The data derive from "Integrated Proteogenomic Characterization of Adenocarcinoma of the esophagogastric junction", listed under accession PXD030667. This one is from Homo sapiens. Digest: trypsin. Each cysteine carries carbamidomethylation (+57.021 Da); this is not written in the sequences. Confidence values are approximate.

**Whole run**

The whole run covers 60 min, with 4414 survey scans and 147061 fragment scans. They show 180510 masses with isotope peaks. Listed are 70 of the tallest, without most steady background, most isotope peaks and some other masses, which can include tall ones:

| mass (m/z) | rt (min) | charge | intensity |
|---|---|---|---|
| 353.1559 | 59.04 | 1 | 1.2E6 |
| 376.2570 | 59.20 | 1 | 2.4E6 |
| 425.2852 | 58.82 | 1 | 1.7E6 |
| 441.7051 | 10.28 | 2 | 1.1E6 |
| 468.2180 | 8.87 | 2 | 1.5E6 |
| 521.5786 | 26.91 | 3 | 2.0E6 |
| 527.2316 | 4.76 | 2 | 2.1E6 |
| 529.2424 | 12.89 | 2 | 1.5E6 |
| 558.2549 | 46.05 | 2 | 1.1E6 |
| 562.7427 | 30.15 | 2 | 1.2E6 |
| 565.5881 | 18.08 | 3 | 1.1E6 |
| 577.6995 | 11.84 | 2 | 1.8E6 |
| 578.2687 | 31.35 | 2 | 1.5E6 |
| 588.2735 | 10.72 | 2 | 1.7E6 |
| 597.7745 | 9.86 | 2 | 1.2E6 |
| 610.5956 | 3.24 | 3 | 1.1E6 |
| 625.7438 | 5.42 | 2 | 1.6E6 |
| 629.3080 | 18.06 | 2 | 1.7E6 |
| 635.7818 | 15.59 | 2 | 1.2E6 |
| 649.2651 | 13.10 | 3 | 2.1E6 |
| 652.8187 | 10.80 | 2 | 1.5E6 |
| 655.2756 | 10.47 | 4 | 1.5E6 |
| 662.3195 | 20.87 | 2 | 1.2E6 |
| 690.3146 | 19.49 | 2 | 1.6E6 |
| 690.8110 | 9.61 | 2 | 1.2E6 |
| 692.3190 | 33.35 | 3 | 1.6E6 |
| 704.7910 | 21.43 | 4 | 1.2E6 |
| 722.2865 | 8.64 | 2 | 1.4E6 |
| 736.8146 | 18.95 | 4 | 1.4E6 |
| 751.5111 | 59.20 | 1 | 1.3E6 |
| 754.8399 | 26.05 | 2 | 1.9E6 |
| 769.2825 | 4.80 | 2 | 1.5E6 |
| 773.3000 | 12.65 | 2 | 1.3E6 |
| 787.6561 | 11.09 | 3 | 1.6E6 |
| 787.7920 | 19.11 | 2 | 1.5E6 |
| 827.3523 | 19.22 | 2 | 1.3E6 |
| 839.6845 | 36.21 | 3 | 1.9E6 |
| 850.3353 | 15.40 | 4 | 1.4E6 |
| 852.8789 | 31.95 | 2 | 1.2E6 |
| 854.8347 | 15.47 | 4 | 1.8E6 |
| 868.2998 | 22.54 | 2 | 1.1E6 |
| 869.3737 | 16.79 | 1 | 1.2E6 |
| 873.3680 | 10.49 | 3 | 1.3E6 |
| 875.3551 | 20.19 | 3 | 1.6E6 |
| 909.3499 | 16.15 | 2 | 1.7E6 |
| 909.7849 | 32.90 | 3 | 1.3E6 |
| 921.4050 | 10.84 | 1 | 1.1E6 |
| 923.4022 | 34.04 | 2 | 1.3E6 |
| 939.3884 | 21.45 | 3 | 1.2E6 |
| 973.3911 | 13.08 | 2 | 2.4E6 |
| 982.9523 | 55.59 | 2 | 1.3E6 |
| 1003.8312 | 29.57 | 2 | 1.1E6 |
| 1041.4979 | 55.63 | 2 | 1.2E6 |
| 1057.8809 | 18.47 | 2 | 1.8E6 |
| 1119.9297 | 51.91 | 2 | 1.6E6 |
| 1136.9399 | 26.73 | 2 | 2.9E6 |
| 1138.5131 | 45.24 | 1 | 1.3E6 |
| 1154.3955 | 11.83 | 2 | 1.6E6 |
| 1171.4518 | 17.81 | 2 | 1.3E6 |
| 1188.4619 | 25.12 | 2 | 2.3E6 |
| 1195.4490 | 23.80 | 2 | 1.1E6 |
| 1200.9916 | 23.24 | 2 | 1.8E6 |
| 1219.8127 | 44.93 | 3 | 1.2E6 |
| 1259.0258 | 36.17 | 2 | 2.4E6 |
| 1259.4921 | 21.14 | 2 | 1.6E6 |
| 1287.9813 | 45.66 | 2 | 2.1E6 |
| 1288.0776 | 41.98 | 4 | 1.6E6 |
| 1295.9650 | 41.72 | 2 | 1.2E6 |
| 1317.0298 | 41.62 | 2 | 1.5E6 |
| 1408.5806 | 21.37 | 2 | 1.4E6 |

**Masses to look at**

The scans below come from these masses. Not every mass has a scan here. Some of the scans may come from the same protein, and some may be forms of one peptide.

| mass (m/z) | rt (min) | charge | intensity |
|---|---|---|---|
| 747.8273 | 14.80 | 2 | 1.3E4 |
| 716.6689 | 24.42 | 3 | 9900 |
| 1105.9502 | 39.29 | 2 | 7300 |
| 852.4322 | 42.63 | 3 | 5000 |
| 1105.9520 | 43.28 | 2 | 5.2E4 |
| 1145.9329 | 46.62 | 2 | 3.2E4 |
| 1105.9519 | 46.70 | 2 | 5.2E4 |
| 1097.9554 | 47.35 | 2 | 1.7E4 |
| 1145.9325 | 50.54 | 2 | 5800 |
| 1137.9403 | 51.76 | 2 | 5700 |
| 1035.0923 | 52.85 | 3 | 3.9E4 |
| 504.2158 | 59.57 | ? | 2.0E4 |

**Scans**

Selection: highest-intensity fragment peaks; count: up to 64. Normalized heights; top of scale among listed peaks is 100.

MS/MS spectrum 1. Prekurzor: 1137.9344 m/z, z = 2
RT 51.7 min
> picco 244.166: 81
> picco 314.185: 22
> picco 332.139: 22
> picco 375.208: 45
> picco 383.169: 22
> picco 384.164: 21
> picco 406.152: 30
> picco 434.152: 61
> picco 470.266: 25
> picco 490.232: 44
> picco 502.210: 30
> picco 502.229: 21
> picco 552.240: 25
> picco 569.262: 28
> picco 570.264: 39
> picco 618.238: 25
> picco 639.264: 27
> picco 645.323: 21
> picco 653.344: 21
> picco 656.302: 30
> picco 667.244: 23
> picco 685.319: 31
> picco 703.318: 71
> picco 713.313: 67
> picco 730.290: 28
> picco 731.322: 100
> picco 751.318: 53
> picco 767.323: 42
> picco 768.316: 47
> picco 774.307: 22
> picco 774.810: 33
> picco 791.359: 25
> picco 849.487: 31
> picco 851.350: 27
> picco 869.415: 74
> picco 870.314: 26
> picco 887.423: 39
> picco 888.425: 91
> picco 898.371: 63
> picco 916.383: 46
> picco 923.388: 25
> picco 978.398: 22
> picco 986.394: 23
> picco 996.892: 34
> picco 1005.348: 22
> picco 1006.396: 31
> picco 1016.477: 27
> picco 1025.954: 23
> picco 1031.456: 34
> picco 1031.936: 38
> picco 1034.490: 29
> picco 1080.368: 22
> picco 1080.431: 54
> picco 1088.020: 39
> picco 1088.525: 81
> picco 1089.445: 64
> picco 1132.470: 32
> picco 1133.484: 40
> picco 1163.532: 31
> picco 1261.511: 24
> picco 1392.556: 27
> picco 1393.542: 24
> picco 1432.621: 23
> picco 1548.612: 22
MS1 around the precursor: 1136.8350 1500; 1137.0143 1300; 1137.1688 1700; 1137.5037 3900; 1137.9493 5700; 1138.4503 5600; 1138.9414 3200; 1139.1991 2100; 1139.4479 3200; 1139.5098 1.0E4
Explained peaks: 244.17 (y2) | 375.21 (y3) | 490.23 (y4) | 569.26 (b6-H3PO4) | 656.30 (b7-H3PO4) | 667.24 (b6) | 887.42 (y8-H3PO4) | 898.37 (y7) | 916.38 (b9-H3PO4) | 1034.49 (y9-H3PO4) | 1132.47 (y9) | 1163.53 (y10-H3PO4) | 1261.51 (y10) | 1392.56 (y11)
Candidates, best first:
1. S(ph)VASNQSEMEFSS(ph)LQDMPK 0.60
2. SVAS(ph)NQSEMEFSS(ph)LQDMPK 0.25
The doubt is over which residue is modified.
Protein: Cell cycle and apoptosis regulator protein 2 (CCAR2, Q8N163)

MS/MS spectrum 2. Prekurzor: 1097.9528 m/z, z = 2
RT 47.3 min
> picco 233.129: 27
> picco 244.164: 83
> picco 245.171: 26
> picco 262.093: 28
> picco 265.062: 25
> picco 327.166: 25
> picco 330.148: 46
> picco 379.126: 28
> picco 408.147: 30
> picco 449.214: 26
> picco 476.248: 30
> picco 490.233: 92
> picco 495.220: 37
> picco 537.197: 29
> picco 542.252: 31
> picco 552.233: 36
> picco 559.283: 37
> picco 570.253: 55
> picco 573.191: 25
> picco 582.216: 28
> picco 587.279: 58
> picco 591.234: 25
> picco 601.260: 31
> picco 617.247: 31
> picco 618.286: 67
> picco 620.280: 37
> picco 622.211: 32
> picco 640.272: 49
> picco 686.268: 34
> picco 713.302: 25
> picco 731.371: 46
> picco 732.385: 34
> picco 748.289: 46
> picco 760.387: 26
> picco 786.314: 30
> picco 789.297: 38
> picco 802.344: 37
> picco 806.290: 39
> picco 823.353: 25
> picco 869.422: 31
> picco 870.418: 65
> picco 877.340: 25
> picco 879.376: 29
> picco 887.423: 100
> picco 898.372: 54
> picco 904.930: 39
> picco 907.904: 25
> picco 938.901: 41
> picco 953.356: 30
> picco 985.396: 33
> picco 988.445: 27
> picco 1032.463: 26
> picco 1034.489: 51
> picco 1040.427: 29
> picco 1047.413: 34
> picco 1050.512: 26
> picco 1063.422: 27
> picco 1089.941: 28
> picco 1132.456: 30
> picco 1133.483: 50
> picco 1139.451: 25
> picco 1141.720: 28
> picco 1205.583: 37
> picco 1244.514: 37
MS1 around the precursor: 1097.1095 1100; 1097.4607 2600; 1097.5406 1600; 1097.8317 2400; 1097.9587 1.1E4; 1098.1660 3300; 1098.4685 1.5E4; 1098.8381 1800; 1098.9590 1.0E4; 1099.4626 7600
Explained peaks: 244.16 (y2) | 327.17 (b4-H2O) | 490.23 (y4) | 537.20 (int EMEF) | 559.28 (a6) | 570.25 (b6-NH3) | 587.28 (b6) | 601.26 (y5-NH3) | 618.29 (y5) | 731.37 (y6) | 786.31 (b8-NH3) | 887.42 (y8-H3PO4) | 898.37 (y7) | 985.40 (y8) | 1034.49 (y9-H3PO4) | 1063.42 (b10) | 1132.46 (y9) | 1244.51 (y10-NH3)
Candidates, best first:
1. SVASNQSEMEFSS(ph)LQDMPK 0.50
2. SVASNQSEMEFS(ph)SLQDMPK 0.40
The doubt is over which residue is modified.
Protein: Cell cycle and apoptosis regulator protein 2 (CCAR2, Q8N163)

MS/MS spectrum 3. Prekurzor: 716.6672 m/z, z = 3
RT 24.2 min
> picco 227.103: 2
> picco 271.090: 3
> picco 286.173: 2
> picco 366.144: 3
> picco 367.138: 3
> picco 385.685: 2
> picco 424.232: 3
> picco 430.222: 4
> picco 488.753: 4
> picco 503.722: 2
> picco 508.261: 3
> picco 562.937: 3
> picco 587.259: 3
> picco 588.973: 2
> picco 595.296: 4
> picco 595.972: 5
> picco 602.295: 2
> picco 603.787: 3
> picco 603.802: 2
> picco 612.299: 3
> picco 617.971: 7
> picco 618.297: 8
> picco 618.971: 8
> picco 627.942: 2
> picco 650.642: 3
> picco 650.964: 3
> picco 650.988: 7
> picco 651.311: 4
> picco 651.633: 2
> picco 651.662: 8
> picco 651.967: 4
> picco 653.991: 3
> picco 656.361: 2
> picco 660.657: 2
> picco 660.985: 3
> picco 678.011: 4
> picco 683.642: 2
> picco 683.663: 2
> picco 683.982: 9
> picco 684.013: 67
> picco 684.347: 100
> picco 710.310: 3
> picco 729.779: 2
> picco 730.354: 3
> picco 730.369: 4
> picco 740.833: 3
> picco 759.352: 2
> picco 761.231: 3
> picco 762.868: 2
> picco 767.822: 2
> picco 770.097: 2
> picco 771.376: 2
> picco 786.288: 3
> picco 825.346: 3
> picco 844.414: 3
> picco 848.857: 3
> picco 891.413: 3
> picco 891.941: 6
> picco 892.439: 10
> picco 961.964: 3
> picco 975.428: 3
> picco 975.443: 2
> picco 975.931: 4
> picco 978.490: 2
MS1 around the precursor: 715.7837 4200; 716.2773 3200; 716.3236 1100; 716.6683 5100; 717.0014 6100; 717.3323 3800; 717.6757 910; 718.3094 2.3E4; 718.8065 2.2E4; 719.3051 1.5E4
Explained peaks: 366.14 (b3) | 424.23 (y8++) | 488.75 (y9++) | 602.30 (b11-H3PO4++) | 684.01 (precursor-H3PO4+++) | 684.35 (precursor-H3PO4+++ M+1) | 730.37 (y13++) | 891.94 (y16++) | 892.44 (y16++ M+1) | 975.44 (y17++)
Candidates, best first:
1. VVS(ph)PPEPEKEEAAKEEATK 0.90
Protein: Cell cycle and apoptosis regulator protein 2 (CCAR2, Q8N163)

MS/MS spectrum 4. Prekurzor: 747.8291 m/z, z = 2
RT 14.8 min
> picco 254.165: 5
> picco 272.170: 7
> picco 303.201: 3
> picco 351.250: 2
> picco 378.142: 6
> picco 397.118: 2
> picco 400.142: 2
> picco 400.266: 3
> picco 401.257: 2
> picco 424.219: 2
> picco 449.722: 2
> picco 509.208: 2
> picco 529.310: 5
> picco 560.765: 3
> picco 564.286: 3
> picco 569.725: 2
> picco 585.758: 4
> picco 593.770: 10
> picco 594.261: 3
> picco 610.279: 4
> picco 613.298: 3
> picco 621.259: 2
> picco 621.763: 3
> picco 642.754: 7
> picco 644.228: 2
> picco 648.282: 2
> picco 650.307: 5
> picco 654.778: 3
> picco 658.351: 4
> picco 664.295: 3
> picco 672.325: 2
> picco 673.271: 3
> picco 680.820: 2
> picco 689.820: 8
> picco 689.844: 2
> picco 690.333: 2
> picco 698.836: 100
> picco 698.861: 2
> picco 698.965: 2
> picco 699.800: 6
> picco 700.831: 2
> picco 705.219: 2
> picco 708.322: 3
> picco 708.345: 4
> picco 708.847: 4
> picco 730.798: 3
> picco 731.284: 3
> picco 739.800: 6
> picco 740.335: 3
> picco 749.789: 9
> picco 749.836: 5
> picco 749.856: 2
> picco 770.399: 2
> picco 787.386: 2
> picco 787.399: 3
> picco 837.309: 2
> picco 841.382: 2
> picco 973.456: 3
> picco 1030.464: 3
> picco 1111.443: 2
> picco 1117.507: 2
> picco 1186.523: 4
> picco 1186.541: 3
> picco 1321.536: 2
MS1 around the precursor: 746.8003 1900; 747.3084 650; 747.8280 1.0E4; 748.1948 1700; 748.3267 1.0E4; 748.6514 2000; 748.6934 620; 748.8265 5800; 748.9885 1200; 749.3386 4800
Explained peaks: 272.17 (y2) | 378.14 (b3) | 400.27 (y3) | 424.22 (b5-H3PO4) | 449.72 (y7-H2O++) | 529.31 (y4) | 593.77 (y11-H3PO4++) | 610.28 (b7-H3PO4) | 642.75 (y11++) | 650.31 (y12-H3PO4++) | 658.35 (y5) | 698.84 (precursor-H3PO4++) | 787.40 (y6) | 837.31 (b8) | 973.46 (y8) | 1030.46 (y9) | 1117.51 (y10) | 1186.54 (y11-H3PO4)
Candidates, best first:
1. PLS(ph)SGGEEEEKPR 0.99
Protein: Cell cycle and apoptosis regulator protein 2 (CCAR2, Q8N163)

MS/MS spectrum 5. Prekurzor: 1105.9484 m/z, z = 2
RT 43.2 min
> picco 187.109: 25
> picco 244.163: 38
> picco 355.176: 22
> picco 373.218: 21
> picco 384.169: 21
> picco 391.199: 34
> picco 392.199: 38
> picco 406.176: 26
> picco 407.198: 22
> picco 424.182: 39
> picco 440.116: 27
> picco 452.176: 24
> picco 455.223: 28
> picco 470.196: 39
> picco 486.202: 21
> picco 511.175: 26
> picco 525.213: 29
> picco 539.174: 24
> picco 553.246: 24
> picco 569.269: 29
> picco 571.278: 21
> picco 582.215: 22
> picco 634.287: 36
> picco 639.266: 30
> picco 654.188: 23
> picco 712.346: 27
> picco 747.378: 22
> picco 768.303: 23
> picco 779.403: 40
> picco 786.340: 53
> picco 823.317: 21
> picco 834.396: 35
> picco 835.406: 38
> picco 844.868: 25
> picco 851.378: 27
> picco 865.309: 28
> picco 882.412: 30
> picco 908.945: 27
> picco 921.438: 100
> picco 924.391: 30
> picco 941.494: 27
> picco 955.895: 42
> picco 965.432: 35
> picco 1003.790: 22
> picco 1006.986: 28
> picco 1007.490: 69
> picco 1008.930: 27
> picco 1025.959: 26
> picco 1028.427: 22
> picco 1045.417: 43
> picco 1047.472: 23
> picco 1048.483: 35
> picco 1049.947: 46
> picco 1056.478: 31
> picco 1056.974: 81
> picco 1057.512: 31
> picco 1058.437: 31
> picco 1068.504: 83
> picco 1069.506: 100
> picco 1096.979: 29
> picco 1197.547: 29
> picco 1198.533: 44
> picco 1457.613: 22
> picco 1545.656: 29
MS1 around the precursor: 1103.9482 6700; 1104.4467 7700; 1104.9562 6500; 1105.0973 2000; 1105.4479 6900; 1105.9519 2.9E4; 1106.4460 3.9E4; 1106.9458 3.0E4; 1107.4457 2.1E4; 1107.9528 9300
Explained peaks: 187.11 (b2) | 244.16 (y2) | 391.20 (y3) | 569.27 (b6-H3PO4) | 634.29 (y5) | 747.38 (y6) | 834.40 (y7) | 865.31 (b8-H2O) | 921.44 (y8) | 1045.42 (b10-H3PO4) | 1056.97 (precursor-H3PO4++) | 1068.50 (y9) | 1069.51 (y9 M+1) | 1197.55 (y10) | 1457.61 (y12)
Candidates, best first:
1. SVAS(ph)NQSEMEFSSLQDM(ox)PK 0.55
2. SVASNQS(ph)EMEFSSLQDM(ox)PK 0.25
3. S(ph)VASNQSEMEFSSLQDM(ox)PK 0.20
The doubt is over which residue is modified.
Protein: Cell cycle and apoptosis regulator protein 2 (CCAR2, Q8N163)

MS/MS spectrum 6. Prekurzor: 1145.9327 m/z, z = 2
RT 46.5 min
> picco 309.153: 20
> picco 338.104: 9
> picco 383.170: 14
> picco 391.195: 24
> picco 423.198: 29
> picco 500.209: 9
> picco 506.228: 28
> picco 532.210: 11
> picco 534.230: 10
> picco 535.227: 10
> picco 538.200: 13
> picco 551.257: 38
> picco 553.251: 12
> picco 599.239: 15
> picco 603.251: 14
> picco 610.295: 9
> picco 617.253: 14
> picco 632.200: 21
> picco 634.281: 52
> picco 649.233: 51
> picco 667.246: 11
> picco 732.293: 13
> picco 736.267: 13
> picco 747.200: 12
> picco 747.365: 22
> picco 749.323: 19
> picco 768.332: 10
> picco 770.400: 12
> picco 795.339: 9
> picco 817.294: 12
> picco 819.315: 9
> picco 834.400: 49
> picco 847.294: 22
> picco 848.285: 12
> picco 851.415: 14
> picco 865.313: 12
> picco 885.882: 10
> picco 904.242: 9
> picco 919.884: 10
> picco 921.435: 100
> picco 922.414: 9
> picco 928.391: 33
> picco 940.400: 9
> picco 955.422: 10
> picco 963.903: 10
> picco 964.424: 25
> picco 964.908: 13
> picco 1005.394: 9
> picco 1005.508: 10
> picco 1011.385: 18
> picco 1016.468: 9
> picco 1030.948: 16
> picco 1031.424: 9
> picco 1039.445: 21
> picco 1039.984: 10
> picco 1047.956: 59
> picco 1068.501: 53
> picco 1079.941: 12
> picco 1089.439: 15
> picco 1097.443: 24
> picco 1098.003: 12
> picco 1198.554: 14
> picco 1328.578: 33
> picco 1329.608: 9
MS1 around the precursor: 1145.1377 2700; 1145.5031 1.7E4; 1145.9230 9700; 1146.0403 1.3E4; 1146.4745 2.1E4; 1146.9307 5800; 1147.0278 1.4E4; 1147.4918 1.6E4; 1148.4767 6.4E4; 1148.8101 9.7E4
Explained peaks: 338.10 (b3) | 391.20 (y3) | 506.23 (y4) | 617.25 (y5-NH3) | 634.28 (y5) | 649.23 (b6-H3PO4) | 736.27 (b7-H3PO4) | 747.20 (b6) | 747.37 (y6) | 770.40 (y7-CH4SO) | 834.40 (y7) | 865.31 (b8-H3PO4) | 921.44 (y8) | 928.39 (y16-H3PO4++) | 963.90 (y17-H3PO4++) | 1068.50 (y9) | 1328.58 (y11)
Candidates, best first:
1. S(ph)VAS(ph)NQSEMEFSSLQDM(ox)PK 0.80
2. S(ph)VASNQS(ph)EMEFSSLQDM(ox)PK 0.15
The doubt is over which residue is modified.
Protein: Cell cycle and apoptosis regulator protein 2 (CCAR2, Q8N163)

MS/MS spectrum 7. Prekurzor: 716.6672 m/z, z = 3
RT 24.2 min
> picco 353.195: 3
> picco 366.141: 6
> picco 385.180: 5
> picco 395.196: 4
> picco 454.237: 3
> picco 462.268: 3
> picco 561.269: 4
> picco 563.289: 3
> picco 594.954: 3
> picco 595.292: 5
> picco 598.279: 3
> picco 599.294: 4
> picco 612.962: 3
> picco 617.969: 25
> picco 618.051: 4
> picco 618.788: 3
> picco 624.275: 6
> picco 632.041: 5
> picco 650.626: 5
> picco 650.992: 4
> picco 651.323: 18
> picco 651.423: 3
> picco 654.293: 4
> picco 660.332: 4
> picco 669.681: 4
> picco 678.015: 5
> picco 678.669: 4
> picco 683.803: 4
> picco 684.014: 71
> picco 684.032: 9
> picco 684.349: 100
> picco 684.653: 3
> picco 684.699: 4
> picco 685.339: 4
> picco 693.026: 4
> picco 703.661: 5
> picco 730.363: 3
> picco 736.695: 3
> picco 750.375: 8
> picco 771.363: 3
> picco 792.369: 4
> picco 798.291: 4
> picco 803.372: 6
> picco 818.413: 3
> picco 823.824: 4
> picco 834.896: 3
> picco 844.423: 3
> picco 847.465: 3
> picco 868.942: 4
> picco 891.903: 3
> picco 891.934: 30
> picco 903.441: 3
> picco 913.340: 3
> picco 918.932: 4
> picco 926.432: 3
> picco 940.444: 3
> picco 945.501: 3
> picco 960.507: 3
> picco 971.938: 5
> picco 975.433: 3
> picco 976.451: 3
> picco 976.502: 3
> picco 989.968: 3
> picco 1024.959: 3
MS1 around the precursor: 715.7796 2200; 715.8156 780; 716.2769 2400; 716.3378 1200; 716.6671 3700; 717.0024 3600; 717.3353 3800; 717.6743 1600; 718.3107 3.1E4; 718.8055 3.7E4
The same precursor as scan 3 and at about the same time. The peaks in common include that scan's b3, y13++, y16++ and y17++.
Explained peaks: 353.20 (y6++) | 366.14 (b3) | 462.27 (b5-H3PO4) | 650.63 (y17+++) | 684.01 (precursor-H3PO4+++) | 684.35 (precursor-H3PO4+++ M+1) | 730.36 (y13++) | 834.90 (y15-NH3++) | 847.47 (y8) | 891.93 (y16++) | 945.50 (b9-H3PO4) | 975.43 (y17++) | 976.50 (y9) | 1024.96 (y18++)
Candidates, best first:
1. VVS(ph)PPEPEKEEAAKEEATK 0.99
Protein: Cell cycle and apoptosis regulator protein 2 (CCAR2, Q8N163)

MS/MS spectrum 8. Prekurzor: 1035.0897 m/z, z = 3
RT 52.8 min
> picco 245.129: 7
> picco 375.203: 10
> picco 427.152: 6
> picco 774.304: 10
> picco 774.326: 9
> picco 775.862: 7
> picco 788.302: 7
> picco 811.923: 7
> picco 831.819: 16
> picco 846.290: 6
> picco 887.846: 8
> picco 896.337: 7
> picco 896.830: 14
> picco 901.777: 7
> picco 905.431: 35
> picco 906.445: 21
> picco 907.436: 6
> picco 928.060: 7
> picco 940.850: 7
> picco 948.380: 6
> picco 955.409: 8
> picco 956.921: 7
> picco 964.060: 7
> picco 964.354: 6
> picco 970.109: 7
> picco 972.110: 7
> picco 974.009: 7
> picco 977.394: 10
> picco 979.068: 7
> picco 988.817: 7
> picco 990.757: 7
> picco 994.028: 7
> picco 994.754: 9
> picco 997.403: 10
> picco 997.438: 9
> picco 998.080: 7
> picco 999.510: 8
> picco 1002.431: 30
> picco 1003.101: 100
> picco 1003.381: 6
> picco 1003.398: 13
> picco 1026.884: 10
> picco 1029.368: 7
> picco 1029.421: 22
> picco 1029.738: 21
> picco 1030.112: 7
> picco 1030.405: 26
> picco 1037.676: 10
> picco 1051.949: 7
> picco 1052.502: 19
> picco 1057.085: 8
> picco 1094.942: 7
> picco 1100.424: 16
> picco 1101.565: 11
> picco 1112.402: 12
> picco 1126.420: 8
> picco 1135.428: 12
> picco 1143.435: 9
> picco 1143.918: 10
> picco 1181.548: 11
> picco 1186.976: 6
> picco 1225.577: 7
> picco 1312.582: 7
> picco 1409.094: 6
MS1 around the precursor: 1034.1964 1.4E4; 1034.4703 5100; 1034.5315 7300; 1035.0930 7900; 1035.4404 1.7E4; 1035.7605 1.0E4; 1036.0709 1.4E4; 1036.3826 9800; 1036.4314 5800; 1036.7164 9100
Explained peaks: 375.20 (y3) | 788.30 (b13++) | 831.82 (b14++) | 896.34 (b15++) | 905.43 (y8) | 977.39 (b17-H3PO4++) | 1002.43 (precursor-H3PO4+++) | 1029.42 (precursor-NH3+++) | 1052.50 (y9) | 1143.44 (b19++) | 1181.55 (y10) | 1312.58 (y11)
Candidates, best first:
1. LEDS(ph)EVRSVAS(ph)NQSEMEFSSLQDMPK 0.35
2. LEDS(ph)EVRS(ph)VASNQSEMEFSSLQDMPK 0.30
3. LEDSEVRS(ph)VAS(ph)NQSEMEFSSLQDMPK 0.15
4. other 0.20
The doubt is over which residue is modified.
Protein: Cell cycle and apoptosis regulator protein 2 (CCAR2, Q8N163), if the peptide is right

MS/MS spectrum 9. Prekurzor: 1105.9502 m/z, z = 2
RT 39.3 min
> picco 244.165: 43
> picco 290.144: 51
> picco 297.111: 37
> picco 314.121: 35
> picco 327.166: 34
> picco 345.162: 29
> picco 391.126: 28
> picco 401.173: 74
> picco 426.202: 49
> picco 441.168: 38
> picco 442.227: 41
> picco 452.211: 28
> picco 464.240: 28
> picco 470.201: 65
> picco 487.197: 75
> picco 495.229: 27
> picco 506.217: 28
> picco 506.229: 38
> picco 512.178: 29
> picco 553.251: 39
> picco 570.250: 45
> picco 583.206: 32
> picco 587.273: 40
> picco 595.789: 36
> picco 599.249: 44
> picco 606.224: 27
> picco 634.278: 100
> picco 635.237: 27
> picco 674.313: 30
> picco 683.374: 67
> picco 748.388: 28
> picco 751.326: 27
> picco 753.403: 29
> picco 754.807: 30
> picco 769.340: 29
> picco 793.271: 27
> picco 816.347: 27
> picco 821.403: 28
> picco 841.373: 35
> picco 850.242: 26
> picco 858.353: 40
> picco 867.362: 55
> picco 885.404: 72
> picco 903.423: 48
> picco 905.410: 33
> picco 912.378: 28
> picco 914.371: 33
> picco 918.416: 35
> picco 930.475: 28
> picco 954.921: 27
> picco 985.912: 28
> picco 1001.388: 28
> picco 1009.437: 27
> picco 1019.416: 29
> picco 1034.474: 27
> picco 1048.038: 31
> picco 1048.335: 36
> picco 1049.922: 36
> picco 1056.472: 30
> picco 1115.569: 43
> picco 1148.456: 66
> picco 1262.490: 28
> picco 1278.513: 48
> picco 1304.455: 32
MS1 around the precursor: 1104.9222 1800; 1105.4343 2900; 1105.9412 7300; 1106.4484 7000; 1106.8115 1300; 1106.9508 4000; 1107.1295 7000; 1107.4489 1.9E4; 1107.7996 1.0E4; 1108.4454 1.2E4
Explained peaks: 244.17 (y2) | 327.17 (b4-H2O) | 391.13 (int QDM(ox)) | 401.17 (int ASNQ) | 442.23 (y4-CH4SO) | 506.23 (y4) | 570.25 (b6-NH3) | 587.27 (b6) | 634.28 (y5) | 674.31 (b7) | 903.42 (y8-H3PO4) | 914.37 (y7) | 1001.39 (y8) | 1148.46 (y9)
Candidates, best first:
1. SVASNQSEMEFSS(ph)LQDM(ox)PK 0.80
2. SVASNQSEMEFS(ph)SLQDM(ox)PK 0.10
The doubt is over which residue is modified.
Protein: Cell cycle and apoptosis regulator protein 2 (CCAR2, Q8N163)

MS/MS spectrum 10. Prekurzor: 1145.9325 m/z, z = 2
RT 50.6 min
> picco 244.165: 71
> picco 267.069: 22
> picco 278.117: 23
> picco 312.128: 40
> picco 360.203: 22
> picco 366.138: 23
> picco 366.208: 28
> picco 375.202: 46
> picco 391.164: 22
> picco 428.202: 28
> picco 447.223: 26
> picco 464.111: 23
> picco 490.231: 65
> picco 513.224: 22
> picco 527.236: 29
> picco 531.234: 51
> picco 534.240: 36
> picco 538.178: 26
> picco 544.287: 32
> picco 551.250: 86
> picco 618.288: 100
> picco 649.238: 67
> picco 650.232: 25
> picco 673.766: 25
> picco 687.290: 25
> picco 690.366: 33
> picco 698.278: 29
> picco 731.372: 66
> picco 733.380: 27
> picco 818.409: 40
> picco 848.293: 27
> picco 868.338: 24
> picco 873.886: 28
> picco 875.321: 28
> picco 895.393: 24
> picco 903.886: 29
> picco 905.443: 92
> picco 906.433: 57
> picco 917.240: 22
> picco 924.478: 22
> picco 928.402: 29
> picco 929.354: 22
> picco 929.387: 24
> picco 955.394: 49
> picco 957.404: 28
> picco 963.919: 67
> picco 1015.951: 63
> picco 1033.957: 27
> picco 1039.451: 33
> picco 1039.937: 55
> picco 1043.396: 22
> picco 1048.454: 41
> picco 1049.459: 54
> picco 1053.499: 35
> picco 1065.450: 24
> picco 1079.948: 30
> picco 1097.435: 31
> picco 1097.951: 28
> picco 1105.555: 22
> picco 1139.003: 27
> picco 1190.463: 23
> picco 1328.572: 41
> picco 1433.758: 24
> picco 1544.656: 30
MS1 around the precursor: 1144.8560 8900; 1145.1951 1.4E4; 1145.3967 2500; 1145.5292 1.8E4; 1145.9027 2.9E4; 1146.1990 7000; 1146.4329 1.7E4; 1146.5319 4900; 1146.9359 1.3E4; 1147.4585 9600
Explained peaks: 244.17 (y2) | 267.07 (b2) | 375.20 (y3) | 490.23 (y4) | 618.29 (y5) | 649.24 (b6-H3PO4) | 731.37 (y6) | 818.41 (y7) | 905.44 (y8) | 928.40 (y16-H3PO4++) | 963.92 (y17-H3PO4++) | 1328.57 (y11) | 1544.66 (y13)
Candidates, best first:
1. S(ph)VAS(ph)NQSEM(ox)EFSSLQDMPK 0.98
Protein: Cell cycle and apoptosis regulator protein 2 (CCAR2, Q8N163)

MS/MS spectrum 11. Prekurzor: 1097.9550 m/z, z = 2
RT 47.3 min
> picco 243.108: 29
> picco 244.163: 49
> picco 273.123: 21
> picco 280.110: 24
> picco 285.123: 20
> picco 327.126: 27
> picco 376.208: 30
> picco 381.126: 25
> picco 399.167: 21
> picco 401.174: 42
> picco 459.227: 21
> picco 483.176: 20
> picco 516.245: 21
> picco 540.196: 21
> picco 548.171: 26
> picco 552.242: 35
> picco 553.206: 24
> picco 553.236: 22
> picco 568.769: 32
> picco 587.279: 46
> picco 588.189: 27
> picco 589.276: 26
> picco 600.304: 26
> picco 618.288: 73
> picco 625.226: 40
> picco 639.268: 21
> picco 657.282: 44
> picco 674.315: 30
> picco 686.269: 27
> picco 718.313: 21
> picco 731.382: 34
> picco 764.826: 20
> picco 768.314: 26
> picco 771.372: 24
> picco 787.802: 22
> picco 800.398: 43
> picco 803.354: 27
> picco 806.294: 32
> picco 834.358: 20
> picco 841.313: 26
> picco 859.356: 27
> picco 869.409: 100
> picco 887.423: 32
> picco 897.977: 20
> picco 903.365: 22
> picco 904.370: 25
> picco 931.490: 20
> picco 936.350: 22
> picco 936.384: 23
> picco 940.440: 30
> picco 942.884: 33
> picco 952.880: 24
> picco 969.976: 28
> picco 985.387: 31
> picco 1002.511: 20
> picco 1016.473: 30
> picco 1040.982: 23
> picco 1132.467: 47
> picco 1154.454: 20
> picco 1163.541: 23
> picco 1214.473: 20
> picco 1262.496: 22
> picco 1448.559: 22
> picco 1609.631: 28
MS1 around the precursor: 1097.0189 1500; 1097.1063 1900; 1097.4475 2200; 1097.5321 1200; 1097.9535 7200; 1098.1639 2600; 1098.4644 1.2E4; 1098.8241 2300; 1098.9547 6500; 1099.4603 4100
Against scan 10, the neutral mass is about 95.95 Da lighter. Recurring here: that scan's y2, y5 and y6.
Explained peaks: 244.16 (y2) | 459.23 (b5) | 587.28 (b6) | 618.29 (y5) | 657.28 (b7-NH3) | 674.32 (b7) | 731.38 (y6) | 800.40 (y7-H3PO4) | 803.35 (b8) | 887.42 (y8-H3PO4) | 985.39 (y8) | 1132.47 (y9) | 1163.54 (y10-H3PO4)
Candidates, best first:
1. SVASNQSEMEFSS(ph)LQDMPK 0.90
2. SVASNQSEMEFS(ph)SLQDMPK 0.10
The doubt is over which residue is modified.
Protein: Cell cycle and apoptosis regulator protein 2 (CCAR2, Q8N163)

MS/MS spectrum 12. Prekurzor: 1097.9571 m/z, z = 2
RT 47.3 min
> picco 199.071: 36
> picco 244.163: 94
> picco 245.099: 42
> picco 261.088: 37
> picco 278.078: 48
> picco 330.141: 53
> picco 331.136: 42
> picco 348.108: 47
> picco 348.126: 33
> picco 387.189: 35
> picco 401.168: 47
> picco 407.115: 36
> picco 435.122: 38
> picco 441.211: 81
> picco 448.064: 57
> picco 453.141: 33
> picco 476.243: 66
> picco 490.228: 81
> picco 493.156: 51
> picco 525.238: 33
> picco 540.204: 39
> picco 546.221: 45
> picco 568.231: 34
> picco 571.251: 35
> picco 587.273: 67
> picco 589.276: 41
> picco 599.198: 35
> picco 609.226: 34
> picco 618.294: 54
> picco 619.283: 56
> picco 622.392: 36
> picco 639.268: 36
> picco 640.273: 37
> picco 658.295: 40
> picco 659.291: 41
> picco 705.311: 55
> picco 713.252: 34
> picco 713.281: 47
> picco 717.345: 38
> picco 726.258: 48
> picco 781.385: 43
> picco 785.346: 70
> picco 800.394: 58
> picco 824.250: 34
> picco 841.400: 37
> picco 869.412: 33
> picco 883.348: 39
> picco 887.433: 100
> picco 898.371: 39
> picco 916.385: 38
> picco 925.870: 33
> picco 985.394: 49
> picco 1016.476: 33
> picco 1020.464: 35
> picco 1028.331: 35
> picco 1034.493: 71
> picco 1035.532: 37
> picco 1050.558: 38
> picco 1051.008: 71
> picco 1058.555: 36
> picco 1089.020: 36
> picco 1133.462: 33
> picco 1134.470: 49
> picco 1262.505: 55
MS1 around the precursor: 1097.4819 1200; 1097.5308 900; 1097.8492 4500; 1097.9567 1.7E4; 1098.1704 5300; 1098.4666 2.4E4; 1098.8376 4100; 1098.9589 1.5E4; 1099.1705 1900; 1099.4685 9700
The same precursor as scan 11 and at about the same time. Shared peaks include scan 11's b6, y2, y5 and y8.
Explained peaks: 244.16 (y2) | 330.14 (int SNQ) | 441.21 (b5-H2O) | 490.23 (y4) | 587.27 (b6) | 618.29 (y5) | 785.35 (b8-H2O) | 800.39 (y7-H3PO4) | 887.43 (y8-H3PO4) | 898.37 (y7) | 916.39 (b9-H2O) | 925.87 (y15++) | 985.39 (y8) | 1034.49 (y9-H3PO4)
Candidates, best first:
1. SVASNQSEMEFSS(ph)LQDMPK 0.75
2. SVASNQSEMEFS(ph)SLQDMPK 0.15
The doubt is over which residue is modified.
Protein: Cell cycle and apoptosis regulator protein 2 (CCAR2, Q8N163)

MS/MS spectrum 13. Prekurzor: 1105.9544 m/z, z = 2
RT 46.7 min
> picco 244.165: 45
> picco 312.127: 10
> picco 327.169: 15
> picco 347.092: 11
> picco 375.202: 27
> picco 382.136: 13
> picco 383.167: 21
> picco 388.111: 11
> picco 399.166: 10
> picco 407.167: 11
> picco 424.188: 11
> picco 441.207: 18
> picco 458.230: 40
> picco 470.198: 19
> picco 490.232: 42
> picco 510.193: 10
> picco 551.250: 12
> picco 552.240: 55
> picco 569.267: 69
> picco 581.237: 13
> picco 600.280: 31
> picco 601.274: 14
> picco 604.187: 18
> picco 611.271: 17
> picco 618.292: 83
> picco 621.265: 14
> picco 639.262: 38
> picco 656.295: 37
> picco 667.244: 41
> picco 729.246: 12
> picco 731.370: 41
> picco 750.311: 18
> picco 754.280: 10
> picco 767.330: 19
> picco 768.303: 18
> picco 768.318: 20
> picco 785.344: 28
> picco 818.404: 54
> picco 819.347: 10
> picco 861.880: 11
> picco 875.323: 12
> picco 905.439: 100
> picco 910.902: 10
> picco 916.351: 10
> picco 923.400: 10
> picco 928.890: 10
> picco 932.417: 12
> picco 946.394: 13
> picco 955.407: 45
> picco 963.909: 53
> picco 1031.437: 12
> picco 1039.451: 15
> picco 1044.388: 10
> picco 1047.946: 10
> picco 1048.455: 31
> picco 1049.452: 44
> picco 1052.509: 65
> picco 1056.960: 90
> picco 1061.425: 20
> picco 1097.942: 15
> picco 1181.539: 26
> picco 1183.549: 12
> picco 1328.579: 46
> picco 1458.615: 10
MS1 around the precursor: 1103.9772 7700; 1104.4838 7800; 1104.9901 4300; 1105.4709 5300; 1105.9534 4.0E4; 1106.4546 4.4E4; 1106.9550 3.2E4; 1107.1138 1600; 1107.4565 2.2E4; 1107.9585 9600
Compared with scan 10, the neutral mass is about 79.96 Da lighter. Shared peaks include scan 10's y2, y3, y4, y5, y6, y7, y8 and y11.
Explained peaks: 244.17 (y2) | 327.17 (b4-H3PO4) | 375.20 (y3) | 441.21 (b5-H3PO4) | 490.23 (y4) | 569.27 (b6-H3PO4) | 600.28 (y5-H2O) | 601.27 (y5-NH3) | 618.29 (y5) | 656.30 (b7-H3PO4) | 667.24 (b6) | 731.37 (y6) | 754.28 (b7) | 785.34 (b8-H3PO4) | 818.40 (y7) | 905.44 (y8) | 963.91 (y17-H3PO4++) | 1052.51 (y9) | 1056.96 (precursor-H3PO4++) | 1061.43 (b10-H3PO4) | 1181.54 (y10) | 1328.58 (y11)
Candidates, best first:
1. SVAS(ph)NQSEM(ox)EFSSLQDMPK 0.90
2. S(ph)VASNQSEM(ox)EFSSLQDMPK 0.10
The doubt is over which residue is modified.
Protein: Cell cycle and apoptosis regulator protein 2 (CCAR2, Q8N163)

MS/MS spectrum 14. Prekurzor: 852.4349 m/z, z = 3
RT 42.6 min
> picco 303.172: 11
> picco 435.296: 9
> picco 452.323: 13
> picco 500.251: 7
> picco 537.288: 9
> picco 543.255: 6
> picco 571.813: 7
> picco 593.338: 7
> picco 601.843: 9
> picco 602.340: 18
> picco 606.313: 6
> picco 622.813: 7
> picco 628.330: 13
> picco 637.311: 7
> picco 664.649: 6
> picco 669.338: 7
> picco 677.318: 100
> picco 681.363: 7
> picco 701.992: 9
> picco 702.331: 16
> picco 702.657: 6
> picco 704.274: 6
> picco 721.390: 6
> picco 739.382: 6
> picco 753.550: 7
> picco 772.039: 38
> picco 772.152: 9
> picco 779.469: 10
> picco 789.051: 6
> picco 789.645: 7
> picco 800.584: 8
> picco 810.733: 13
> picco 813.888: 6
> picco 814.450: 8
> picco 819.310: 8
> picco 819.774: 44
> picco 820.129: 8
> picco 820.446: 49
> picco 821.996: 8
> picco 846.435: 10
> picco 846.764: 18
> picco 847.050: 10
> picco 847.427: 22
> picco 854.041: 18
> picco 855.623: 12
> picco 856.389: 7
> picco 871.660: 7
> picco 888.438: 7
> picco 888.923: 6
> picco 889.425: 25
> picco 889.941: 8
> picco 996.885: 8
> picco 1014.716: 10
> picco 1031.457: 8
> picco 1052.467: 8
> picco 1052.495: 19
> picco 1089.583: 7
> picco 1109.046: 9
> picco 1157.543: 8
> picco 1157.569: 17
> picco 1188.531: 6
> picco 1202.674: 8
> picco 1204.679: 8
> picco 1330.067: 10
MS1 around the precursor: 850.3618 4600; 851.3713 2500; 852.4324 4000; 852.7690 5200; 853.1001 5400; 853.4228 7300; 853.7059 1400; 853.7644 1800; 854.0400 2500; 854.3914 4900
Explained peaks: 303.17 (y2) | 435.30 (b4-NH3) | 452.32 (b4) | 537.29 (y4) | 593.34 (b11-NH3++) | 601.84 (b11++) | 606.31 (y5-H3PO4) | 628.33 (y11-H3PO4++) | 677.32 (y11++) | 704.27 (y5) | 772.04 (y20+++) | 779.47 (b7) | 819.31 (y6) | 819.77 (precursor-H3PO4+++) | 846.44 (precursor-H2O+++) | 846.76 (precursor-NH3+++) | 888.92 (y15++) | 1031.46 (y8) | 1052.50 (y18++) | 1109.05 (y19++) | 1157.57 (y20++) | 1202.67 (b11)
Candidates, best first:
1. KIPIPETPPQTPPQVLDS(ph)PHQR 0.90
Protein: Connector enhancer of kinase suppressor of ras 1 (CNKSR1, Q969H4)

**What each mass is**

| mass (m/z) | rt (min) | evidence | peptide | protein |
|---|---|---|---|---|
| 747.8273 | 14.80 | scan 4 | PLS(ph)SGGEEEEKPR | CCAR2 |
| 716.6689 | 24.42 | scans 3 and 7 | VVS(ph)PPEPEKEEAAKEEATK | CCAR2 |
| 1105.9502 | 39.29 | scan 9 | SVASNQSEMEFSS(ph)LQDM(ox)PK (site uncertain) | CCAR2 |
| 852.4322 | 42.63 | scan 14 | KIPIPETPPQTPPQVLDS(ph)PHQR | CNKSR1 |
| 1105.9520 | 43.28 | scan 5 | SVAS(ph)NQSEMEFSSLQDM(ox)PK (site uncertain) | CCAR2 |
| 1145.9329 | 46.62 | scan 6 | S(ph)VAS(ph)NQSEMEFSSLQDM(ox)PK (site uncertain) | CCAR2 |
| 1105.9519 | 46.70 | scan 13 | SVAS(ph)NQSEM(ox)EFSSLQDMPK (site uncertain) | CCAR2 |
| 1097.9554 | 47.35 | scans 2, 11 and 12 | SVASNQSEMEFSS(ph)LQDMPK (site uncertain) | CCAR2 |
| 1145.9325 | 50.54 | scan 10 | S(ph)VAS(ph)NQSEM(ox)EFSSLQDMPK | CCAR2 |
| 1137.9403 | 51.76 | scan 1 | S(ph)VASNQSEMEFSS(ph)LQDMPK (site uncertain) | CCAR2 |
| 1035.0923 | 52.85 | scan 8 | LEDS(ph)EVRSVAS(ph)NQSEMEFSSLQDMPK (only a guess) | CCAR2, if the peptide is right |
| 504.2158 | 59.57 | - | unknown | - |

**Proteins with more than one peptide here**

- Scans 1, 2, 3, 4, 5, 6, 7, 9, 10, 11, 12 and 13: 3 peptides of Cell cycle and apoptosis regulator protein 2 (CCAR2, Q8N163). These scans cover residues 567-585, 624-636 and 675-693 of its 923 residues. Scan 8 may belong here too.